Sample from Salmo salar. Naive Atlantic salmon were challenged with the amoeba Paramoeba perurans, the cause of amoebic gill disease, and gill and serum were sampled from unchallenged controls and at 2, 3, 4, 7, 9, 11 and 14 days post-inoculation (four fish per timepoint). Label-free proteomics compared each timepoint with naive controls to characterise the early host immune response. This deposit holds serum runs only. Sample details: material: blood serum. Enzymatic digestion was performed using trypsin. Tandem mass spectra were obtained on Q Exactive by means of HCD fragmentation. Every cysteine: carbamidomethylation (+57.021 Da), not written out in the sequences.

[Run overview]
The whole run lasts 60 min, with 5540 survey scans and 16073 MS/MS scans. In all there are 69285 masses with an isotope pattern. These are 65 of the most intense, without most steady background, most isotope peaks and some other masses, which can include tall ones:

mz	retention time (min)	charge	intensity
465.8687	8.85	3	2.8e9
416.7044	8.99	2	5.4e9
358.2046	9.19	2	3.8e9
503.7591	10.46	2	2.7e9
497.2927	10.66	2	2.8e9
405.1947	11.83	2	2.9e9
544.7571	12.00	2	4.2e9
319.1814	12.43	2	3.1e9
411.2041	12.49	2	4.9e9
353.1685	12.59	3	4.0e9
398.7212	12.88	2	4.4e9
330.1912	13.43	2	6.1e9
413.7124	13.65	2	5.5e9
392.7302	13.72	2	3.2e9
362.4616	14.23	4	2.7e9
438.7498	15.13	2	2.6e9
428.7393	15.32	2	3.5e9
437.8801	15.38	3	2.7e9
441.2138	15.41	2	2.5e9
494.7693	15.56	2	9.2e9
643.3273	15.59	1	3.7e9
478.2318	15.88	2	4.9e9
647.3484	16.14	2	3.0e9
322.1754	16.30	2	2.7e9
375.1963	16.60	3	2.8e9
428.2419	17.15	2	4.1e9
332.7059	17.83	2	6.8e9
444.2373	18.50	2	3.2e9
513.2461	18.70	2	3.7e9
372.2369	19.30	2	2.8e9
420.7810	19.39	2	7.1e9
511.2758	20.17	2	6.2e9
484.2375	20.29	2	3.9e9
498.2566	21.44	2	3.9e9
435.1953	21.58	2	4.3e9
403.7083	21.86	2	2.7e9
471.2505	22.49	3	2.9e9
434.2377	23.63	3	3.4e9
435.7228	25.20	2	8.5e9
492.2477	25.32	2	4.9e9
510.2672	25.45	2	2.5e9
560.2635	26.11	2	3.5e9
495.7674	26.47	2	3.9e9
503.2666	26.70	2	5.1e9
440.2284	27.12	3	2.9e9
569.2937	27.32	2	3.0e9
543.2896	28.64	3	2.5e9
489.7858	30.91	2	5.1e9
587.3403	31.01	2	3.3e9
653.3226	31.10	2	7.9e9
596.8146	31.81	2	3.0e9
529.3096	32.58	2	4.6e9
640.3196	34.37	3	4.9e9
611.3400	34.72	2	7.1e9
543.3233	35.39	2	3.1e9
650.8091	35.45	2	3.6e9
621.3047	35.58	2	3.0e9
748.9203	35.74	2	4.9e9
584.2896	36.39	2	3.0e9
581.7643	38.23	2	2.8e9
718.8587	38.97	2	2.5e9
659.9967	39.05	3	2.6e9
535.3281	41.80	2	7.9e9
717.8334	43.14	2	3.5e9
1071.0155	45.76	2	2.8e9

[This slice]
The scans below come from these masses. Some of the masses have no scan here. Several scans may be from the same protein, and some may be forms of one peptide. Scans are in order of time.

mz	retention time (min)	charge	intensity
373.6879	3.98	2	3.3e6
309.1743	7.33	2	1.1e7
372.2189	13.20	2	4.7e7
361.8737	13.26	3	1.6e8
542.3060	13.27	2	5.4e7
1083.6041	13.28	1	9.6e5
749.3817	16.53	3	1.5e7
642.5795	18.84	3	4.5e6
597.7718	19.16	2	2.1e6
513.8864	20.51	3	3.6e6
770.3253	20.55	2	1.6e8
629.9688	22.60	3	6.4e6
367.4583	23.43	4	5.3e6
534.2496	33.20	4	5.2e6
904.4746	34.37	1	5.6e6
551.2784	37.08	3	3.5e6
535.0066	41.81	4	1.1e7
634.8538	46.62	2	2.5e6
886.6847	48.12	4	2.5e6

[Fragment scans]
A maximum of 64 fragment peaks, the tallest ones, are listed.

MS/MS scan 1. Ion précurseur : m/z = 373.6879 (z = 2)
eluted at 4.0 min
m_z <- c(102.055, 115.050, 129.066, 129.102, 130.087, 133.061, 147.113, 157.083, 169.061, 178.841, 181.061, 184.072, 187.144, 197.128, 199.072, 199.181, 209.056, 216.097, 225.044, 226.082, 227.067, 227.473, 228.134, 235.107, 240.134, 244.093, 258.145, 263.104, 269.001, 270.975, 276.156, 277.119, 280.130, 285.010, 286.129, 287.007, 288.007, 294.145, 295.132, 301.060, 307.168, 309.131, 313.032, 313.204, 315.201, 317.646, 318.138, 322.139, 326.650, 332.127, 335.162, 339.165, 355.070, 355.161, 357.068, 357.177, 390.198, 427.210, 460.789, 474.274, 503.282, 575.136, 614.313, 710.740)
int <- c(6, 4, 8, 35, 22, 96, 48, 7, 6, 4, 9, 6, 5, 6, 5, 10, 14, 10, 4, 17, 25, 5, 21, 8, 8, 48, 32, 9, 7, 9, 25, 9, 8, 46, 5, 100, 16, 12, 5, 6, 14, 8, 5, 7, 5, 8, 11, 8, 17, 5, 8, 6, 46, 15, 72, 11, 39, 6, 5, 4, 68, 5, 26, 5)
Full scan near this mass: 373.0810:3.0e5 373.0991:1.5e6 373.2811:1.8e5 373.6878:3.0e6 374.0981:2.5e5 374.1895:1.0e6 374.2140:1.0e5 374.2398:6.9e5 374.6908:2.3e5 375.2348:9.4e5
Putative peptide: GGEIGGEK, moderate
Peak annotations:
y5: 503.282
y1: 147.113
b3: 244.093
y4: 390.198
y1-18: 129.102
y2-18: 258.145
y6-18: 614.313
y2: 276.156
y1-17: 130.087
internal IGG: 228.134
b3-18: 226.082
b4: 357.177
a3: 216.097
b4-18: 339.165
immonium E: 102.055
b2: 115.050

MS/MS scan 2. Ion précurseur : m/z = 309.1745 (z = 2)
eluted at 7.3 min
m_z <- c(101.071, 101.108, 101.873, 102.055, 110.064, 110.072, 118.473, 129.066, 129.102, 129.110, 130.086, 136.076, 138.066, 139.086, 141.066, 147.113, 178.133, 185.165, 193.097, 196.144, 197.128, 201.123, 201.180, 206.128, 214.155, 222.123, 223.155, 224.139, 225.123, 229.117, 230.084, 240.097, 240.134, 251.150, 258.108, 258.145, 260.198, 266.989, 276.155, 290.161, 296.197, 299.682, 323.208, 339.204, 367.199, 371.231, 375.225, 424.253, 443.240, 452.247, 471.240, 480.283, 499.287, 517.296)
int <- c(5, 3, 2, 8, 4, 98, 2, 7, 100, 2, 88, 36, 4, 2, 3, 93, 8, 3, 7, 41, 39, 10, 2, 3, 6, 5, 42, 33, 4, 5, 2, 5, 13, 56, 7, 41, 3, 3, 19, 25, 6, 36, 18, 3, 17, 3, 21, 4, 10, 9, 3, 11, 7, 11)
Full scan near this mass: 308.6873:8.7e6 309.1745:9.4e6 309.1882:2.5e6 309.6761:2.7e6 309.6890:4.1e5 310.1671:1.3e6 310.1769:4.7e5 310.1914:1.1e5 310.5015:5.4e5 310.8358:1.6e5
Putative peptide: unknown

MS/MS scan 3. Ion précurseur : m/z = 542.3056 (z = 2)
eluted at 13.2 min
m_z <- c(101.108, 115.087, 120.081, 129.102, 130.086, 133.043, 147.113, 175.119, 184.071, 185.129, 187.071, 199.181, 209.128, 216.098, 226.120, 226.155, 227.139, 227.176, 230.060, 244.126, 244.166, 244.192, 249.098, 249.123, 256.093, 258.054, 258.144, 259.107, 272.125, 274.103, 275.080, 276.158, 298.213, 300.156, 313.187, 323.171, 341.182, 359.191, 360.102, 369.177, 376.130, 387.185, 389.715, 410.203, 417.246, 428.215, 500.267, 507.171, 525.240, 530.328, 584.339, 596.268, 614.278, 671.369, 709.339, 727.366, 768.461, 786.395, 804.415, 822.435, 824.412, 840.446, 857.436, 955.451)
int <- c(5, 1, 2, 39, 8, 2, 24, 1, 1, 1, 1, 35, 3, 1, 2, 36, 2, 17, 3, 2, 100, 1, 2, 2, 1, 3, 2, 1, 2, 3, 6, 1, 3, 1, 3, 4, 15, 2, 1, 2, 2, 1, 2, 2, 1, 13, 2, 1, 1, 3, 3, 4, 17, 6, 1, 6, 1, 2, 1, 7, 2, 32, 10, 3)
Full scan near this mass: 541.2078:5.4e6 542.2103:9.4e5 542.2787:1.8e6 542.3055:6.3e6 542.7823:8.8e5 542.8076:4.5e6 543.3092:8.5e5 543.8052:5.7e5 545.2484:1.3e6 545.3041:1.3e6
Putative peptide: LLADSPKDPK, very strong
Peak annotations:
y2: 244.166
y1-18: 129.102
y2-18: 226.155
a2: 199.181
b8: 840.446
y1: 147.113
b2: 227.176
y3-18: 341.182
internal DSPK: 428.215
y8: 857.436
y1-17: 130.086
b8-18: 822.435
y6: 671.369
immonium K: 101.108
y5: 584.339
internal ADS: 274.103
internal SPK: 313.187
b3: 298.213
b5: 500.267
y3: 359.191
y7: 786.395
y2-17: 227.139
internal LA: 185.129
internal LADS: 387.185
internal AD: 187.071
internal LAD: 300.156
internal ADS-18: 256.093

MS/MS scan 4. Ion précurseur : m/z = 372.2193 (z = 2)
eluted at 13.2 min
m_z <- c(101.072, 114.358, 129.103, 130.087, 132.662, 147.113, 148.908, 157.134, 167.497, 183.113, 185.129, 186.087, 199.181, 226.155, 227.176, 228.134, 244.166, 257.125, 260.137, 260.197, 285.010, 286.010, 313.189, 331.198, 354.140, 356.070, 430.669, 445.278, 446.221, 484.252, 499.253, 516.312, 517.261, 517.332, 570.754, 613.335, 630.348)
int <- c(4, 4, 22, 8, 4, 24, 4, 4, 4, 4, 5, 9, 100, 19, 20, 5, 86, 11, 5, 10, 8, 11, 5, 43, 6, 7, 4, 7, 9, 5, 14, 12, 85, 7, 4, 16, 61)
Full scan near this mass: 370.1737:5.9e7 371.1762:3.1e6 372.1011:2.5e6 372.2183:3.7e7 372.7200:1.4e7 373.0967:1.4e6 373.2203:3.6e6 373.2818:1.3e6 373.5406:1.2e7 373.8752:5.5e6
Against scan 3, the neutral mass is about 340.17 Da lighter. The peaks in common include that scan's b2, y1 and y2. Shifted by that mass: scan 3's y6 to 331.198 (y3 here), y7 to 446.221 (y4 here), y8 to 517.261 (y5 here).
Putative peptide: LLADSPK, very strong
Peak annotations:
a2: 199.181
y2: 244.166
y5: 517.261
y6: 630.348
y3: 331.198
y1: 147.113
y1-18: 129.103
b2: 227.176
y2-18: 226.155
y5-18: 499.253
y4: 446.221
y1-17: 130.087
internal LA: 185.129
y3-18: 313.189
internal LA-28: 157.134

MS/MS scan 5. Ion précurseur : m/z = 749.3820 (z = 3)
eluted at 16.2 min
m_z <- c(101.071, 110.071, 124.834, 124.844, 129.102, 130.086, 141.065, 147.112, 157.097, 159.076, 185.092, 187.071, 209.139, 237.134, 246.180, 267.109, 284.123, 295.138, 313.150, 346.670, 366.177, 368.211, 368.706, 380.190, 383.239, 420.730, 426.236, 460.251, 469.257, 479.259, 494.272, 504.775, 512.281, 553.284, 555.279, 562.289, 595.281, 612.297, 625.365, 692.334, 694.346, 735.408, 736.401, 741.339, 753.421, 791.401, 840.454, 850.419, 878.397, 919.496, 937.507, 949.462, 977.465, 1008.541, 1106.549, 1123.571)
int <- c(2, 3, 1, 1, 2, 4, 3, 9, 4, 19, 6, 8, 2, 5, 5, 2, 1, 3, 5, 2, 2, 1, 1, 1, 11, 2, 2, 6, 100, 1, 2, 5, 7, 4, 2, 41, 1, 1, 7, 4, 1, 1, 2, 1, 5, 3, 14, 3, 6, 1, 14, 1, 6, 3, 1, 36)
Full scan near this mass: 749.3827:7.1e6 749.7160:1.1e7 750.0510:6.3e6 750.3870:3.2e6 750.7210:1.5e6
Putative peptide: no reliable match

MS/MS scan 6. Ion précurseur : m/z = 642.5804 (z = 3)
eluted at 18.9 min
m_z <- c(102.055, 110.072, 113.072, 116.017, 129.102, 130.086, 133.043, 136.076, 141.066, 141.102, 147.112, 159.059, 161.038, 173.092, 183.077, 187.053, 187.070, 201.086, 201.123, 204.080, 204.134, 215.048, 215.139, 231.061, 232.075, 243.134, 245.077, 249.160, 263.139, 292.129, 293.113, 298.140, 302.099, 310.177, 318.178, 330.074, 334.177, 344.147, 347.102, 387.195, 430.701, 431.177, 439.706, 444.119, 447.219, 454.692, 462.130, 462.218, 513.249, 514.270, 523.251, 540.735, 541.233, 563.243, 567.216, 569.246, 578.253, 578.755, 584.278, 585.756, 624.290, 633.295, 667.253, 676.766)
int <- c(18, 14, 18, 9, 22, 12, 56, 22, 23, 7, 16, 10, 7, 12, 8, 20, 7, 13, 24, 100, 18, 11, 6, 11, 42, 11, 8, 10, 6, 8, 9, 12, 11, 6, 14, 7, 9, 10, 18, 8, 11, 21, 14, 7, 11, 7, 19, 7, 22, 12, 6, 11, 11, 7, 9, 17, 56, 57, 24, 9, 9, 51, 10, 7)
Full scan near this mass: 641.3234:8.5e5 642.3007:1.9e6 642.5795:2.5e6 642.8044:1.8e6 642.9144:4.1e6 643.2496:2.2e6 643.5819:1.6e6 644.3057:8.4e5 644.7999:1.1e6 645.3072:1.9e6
Putative peptide: CADDIEAEDCYHENGK, very strong
Peak annotations:
a2: 204.080
a1: 133.043
b2: 232.075
y5: 584.278
immonium Y: 136.076
y1-18: 129.102
b4: 462.130
immonium E: 102.055
b3: 347.102
y2: 204.134
y1: 147.112
immonium H: 110.072
y3: 318.178
y1-17: 130.086
internal ADD: 302.099
y4: 447.219
y11-18^2: 667.253
internal DDI: 344.147
y9-18^2: 567.216
b4-18: 444.119

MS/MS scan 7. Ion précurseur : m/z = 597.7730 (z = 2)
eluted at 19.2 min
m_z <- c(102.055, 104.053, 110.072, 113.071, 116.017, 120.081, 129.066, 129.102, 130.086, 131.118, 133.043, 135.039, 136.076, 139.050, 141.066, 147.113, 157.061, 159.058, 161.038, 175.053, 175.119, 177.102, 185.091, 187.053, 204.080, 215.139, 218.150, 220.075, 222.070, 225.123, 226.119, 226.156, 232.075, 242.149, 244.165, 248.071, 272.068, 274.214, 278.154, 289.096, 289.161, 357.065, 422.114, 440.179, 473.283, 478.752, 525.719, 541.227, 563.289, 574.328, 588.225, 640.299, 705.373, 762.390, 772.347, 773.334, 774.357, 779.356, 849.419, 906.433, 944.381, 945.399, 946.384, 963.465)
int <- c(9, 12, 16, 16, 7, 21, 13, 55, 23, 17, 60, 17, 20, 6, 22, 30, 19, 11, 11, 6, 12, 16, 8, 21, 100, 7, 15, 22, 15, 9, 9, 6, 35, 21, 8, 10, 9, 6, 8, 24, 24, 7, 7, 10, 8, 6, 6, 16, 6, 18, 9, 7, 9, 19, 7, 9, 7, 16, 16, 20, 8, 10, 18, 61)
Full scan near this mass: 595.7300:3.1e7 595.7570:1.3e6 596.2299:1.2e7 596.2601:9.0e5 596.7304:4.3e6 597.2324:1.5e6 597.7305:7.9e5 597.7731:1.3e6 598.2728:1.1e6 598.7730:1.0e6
Putative peptide: CAGGSGMTALGGR, very strong
Peak annotations:
a2: 204.080
y11: 963.465
a1: 133.043
b2: 232.075
b3: 289.096
y3: 289.161
internal ALG: 242.149
y10: 906.433
y8: 762.390
y6: 574.328
y9: 849.419
immonium M: 104.053
y1: 175.119
b11-18: 945.399
y7: 705.373
y5: 473.283

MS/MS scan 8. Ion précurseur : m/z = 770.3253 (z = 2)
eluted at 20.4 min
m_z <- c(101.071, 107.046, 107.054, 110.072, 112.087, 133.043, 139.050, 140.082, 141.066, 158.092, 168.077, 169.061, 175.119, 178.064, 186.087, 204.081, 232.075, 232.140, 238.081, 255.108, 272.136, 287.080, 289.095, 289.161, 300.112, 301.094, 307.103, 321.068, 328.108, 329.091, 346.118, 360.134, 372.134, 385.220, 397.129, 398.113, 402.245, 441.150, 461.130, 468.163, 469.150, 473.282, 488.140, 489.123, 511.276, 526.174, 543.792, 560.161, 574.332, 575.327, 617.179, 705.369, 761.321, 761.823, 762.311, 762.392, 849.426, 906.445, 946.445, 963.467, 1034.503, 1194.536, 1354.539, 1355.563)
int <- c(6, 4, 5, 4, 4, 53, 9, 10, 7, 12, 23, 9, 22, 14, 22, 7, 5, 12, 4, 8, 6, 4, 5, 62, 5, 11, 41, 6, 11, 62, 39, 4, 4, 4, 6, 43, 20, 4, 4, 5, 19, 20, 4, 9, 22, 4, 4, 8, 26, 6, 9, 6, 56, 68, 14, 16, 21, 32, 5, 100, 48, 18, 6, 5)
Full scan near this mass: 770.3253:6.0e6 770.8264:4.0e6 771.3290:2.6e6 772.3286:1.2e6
Relative to scan 7, the neutral mass is about 345.10 Da heavier. Recurring here: that scan's y3, y5, y6, y7, y8, y9, y10 and y11.
Putative peptide: QGCCAGGSGMTALGGR, very strong
Peak annotations:
y11: 963.467
precursor-18^2 M+1: 761.823
y3: 289.161
b3-17: 329.091
precursor-18^2: 761.321
immonium C(cam): 133.043
y12: 1034.503
b3: 346.118
y10: 906.445
y6: 574.332
b2-18: 168.077
b2: 186.087
y1: 175.119
y9: 849.426
y5: 473.282
y4: 402.245
y13: 1194.536
y8: 762.392
y2: 232.140
a2: 158.092
b3-18: 328.108
b4-17: 489.123
b2-17: 169.061
b6-17: 617.179
b5-17: 560.161
internal CA-28: 204.081
y3-17: 272.136
a1: 101.071
internal CC: 321.068
y7: 705.369
internal CAG: 289.095
y11-17: 946.445
internal CA: 232.075
y4-17: 385.220
b4-18: 488.140
immonium R-17: 112.087

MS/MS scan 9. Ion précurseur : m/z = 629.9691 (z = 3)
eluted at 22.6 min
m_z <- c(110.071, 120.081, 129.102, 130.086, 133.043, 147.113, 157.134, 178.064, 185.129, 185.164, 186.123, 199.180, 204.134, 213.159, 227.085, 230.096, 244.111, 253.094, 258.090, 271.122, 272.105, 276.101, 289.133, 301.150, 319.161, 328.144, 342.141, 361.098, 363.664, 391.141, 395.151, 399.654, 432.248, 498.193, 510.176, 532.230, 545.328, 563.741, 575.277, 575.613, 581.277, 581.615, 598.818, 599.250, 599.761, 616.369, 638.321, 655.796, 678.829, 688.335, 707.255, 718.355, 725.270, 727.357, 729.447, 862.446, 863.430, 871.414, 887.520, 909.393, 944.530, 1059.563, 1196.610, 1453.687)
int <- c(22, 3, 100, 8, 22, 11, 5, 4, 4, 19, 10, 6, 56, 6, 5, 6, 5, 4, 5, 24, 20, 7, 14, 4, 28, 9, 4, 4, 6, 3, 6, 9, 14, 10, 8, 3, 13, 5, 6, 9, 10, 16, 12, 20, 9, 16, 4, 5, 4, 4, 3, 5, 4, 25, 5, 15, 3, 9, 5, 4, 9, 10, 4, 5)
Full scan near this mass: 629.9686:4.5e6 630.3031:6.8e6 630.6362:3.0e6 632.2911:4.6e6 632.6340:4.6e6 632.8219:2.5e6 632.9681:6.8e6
Putative peptide: unidentified

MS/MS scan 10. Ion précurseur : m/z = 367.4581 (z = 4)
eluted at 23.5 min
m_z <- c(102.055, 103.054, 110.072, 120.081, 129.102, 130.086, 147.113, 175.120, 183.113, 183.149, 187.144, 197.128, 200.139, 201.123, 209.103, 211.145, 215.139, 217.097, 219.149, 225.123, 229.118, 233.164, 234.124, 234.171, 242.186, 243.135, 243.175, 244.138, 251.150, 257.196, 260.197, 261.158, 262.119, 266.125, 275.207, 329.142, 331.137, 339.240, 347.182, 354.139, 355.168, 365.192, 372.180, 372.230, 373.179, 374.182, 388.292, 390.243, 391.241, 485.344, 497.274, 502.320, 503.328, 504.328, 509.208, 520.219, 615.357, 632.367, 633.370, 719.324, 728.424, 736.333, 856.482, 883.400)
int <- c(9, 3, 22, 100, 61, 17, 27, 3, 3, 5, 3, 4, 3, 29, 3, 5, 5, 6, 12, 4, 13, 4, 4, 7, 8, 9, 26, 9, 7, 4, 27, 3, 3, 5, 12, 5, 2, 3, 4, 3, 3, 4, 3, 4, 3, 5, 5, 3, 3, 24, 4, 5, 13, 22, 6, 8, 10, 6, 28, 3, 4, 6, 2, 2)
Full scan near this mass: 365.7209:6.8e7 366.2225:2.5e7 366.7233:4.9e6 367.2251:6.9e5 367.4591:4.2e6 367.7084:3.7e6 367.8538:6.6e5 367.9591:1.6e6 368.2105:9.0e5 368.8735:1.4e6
Putative peptide: VFNLHQGADPLKK, very strong
Peak annotations:
immonium F: 120.081
y1-18: 129.102
y1: 147.113
y4^2: 243.175
y4: 485.344
immonium H: 110.072
y1-17: 130.086
a2: 219.149
y2: 275.207
y3: 388.292
internal NLH: 365.192
y2-18: 257.196
y9^2: 497.274
y7: 728.424
internal PLK: 339.240
y8: 856.482

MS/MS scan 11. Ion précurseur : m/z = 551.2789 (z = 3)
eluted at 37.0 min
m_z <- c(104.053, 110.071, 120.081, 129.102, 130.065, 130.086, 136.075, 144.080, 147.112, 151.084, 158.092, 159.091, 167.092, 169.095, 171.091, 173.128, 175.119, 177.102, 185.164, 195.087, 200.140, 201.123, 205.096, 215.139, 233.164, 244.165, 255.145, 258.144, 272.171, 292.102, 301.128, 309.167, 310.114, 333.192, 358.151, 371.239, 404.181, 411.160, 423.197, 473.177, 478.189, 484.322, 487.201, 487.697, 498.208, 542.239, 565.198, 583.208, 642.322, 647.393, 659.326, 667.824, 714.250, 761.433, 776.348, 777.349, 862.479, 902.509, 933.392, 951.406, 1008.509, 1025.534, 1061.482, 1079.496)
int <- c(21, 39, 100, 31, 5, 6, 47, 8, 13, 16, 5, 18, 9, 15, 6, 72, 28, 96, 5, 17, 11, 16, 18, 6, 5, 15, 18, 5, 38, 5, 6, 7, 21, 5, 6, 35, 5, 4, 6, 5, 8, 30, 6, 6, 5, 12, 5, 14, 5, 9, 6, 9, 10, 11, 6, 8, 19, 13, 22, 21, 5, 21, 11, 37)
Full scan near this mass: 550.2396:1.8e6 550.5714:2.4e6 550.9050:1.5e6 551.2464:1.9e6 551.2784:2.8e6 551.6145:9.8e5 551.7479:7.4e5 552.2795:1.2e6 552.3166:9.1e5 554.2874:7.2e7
Putative peptide: GFIDGHYTNYIVPR, weak; else GFIDGHYTNYLVPR, weak
The sequence fits with Ile and with Leu.
Peak annotations, assuming the first:
immonium F: 120.081
a2: 177.102
immonium Y: 136.075
immonium H: 110.071
y2: 272.171
y3: 371.239
y4: 484.322
y1: 175.119
y8: 1025.534
internal DGH: 310.114
y7: 862.479
b2: 205.096
y2-17: 255.145
internal GH: 195.087
y6: 761.433
y5: 647.393
y11^2: 667.824
internal GH-28: 167.092
internal IDGH: 423.197
internal HY: 301.128
internal GHY: 358.151
internal DGHY: 473.177
y8-17: 1008.509
y1-17: 158.092

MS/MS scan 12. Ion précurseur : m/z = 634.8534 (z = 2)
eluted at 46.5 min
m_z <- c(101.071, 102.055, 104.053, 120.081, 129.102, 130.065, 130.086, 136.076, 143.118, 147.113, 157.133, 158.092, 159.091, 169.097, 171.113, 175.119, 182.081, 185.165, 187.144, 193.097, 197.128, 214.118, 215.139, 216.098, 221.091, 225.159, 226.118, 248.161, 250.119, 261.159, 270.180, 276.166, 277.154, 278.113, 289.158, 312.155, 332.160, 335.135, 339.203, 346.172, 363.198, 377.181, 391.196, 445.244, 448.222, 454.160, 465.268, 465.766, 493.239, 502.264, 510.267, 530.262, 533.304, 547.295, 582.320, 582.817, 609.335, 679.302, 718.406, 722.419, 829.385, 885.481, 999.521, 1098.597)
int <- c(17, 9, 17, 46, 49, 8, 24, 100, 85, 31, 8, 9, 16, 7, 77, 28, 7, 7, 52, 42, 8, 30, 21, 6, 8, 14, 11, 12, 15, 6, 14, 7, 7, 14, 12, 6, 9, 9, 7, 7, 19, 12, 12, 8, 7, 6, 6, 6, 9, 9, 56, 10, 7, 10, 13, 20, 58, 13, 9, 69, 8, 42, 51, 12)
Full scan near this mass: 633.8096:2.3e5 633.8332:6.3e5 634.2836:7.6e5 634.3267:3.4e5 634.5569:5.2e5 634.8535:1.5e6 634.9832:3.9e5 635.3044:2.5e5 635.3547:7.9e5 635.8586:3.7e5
Putative peptide: GLVNYLVFSTR, very strong
Peak annotations:
immonium Y: 136.076
a2: 143.118
b2: 171.113
y6: 722.419
y5: 609.335
y4: 510.267
y8: 999.521
immonium F: 120.081
y7: 885.481
internal VN: 214.118
y1: 175.119
y3: 363.198
internal NY-28: 250.119
internal NY: 278.113
b3: 270.180
y9: 1098.597
internal VNY: 377.181
internal NYL: 391.196
b5-17: 530.262
y4-17: 493.239
y1-17: 158.092
y3-17: 346.172
y2: 276.166
internal YL: 277.154

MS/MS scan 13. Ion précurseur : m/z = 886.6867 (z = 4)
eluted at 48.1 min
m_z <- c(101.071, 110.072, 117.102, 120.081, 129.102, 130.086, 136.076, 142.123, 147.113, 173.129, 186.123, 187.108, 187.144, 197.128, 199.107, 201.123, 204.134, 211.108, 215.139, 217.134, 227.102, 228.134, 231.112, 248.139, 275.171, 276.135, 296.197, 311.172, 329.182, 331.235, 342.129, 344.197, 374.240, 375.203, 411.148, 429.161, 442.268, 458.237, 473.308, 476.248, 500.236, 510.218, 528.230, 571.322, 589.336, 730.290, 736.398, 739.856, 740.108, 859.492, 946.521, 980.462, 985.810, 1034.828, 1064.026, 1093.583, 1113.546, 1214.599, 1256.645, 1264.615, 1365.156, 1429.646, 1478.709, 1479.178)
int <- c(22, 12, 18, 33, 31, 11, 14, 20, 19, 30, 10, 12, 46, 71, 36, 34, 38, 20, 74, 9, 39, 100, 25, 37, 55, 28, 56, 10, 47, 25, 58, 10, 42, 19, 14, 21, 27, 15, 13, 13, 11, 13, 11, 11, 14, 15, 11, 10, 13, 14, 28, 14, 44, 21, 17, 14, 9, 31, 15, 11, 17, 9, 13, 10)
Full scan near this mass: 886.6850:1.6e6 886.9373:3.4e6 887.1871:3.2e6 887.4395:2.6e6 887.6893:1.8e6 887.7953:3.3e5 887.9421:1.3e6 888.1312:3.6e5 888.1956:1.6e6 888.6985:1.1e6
Putative peptide: ITVQFPEDSVSDVTQNHFDKYFSGSELVVAGK, very strong
Peak annotations:
internal VQ: 228.134
b2: 215.139
b2-18: 197.128
internal PED: 342.129
b3-18: 296.197
y3: 275.171
internal TVQ: 329.182
a2: 187.144
y27^3: 985.810
y4: 374.240
internal PE: 227.102
y2: 204.134
internal QF-28: 248.139
internal PE-28: 199.107
internal TV: 201.123
immonium F: 120.081
y22^2: 1214.599
y1-18: 129.102
internal TV-28: 173.129
y10: 946.521
internal QF: 276.135
b4: 442.268
immonium Q: 101.071
internal PEDS: 429.161
y28^3: 1034.828
y1: 147.113
internal VQF: 375.203
y25^2: 1365.156
y19^2: 1064.026
y12: 1256.645
immonium Y: 136.076
y11: 1093.583
y9: 859.492
b5: 589.336
internal TVQF: 476.248
y5: 473.308
immonium H: 110.072
y2-17: 187.108
y1-17: 130.086
b5-18: 571.322
internal PEDSV: 528.230
y2-18: 186.123
internal TVQ-18: 311.172

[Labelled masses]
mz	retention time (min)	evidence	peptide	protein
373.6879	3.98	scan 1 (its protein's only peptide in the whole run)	GGEIGGEK (uncertain)	LOW QUALITY PROTEIN: protein piccolo-like (A0ABM3E4T5), if the peptide is right (rests on one peptide)
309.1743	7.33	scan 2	not assigned	-
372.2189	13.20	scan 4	LLADSPK	Inter-alpha-trypsin inhibitor heavy chain H2 (A0A1S3N022)
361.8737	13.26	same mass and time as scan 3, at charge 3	LLADSPKDPK	Inter-alpha-trypsin inhibitor heavy chain H2 (A0A1S3N022)
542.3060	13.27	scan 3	LLADSPKDPK	Inter-alpha-trypsin inhibitor heavy chain H2 (A0A1S3N022)
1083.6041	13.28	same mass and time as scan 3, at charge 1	LLADSPKDPK	Inter-alpha-trypsin inhibitor heavy chain H2 (A0A1S3N022)
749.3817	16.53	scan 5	not assigned	-
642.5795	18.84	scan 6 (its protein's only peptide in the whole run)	CADDIEAEDCYHENGK	Hepatocyte growth factor-like protein (A0A1S3P228) (rests on one peptide)
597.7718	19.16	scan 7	CAGGSGMTALGGR	Inter-alpha-trypsin inhibitor heavy chain H2 (A0A1S3N022)
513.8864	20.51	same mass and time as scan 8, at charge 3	QGCCAGGSGMTALGGR	Inter-alpha-trypsin inhibitor heavy chain H2 (A0A1S3N022)
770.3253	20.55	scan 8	QGCCAGGSGMTALGGR	Inter-alpha-trypsin inhibitor heavy chain H2 (A0A1S3N022)
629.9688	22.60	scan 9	not assigned	-
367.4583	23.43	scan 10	VFNLHQGADPLKK	Inter-alpha-trypsin inhibitor heavy chain H2 (A0A1S3N022)
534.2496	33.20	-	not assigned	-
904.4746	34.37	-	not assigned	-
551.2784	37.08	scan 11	GFIDGHYTNYIVPR (I or L uncertain)	Inter-alpha-trypsin inhibitor heavy chain H2 (A0A1S3N022)
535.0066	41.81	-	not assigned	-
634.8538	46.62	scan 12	GLVNYLVFSTR	nid1a
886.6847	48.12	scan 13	ITVQFPEDSVSDVTQNHFDKYFSGSELVVAGK	Inter-alpha-trypsin inhibitor heavy chain H2 (A0A1S3N022)

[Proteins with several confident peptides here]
- Scans 3, 4, 7, 8, 10, 11 and 13: 7 peptides of Inter-alpha-trypsin inhibitor heavy chain H2 (LOC106576198, A0A1S3N022). These scans cover residues 492-523, 630-655, 863-875 and 917-930 of its 939 residues.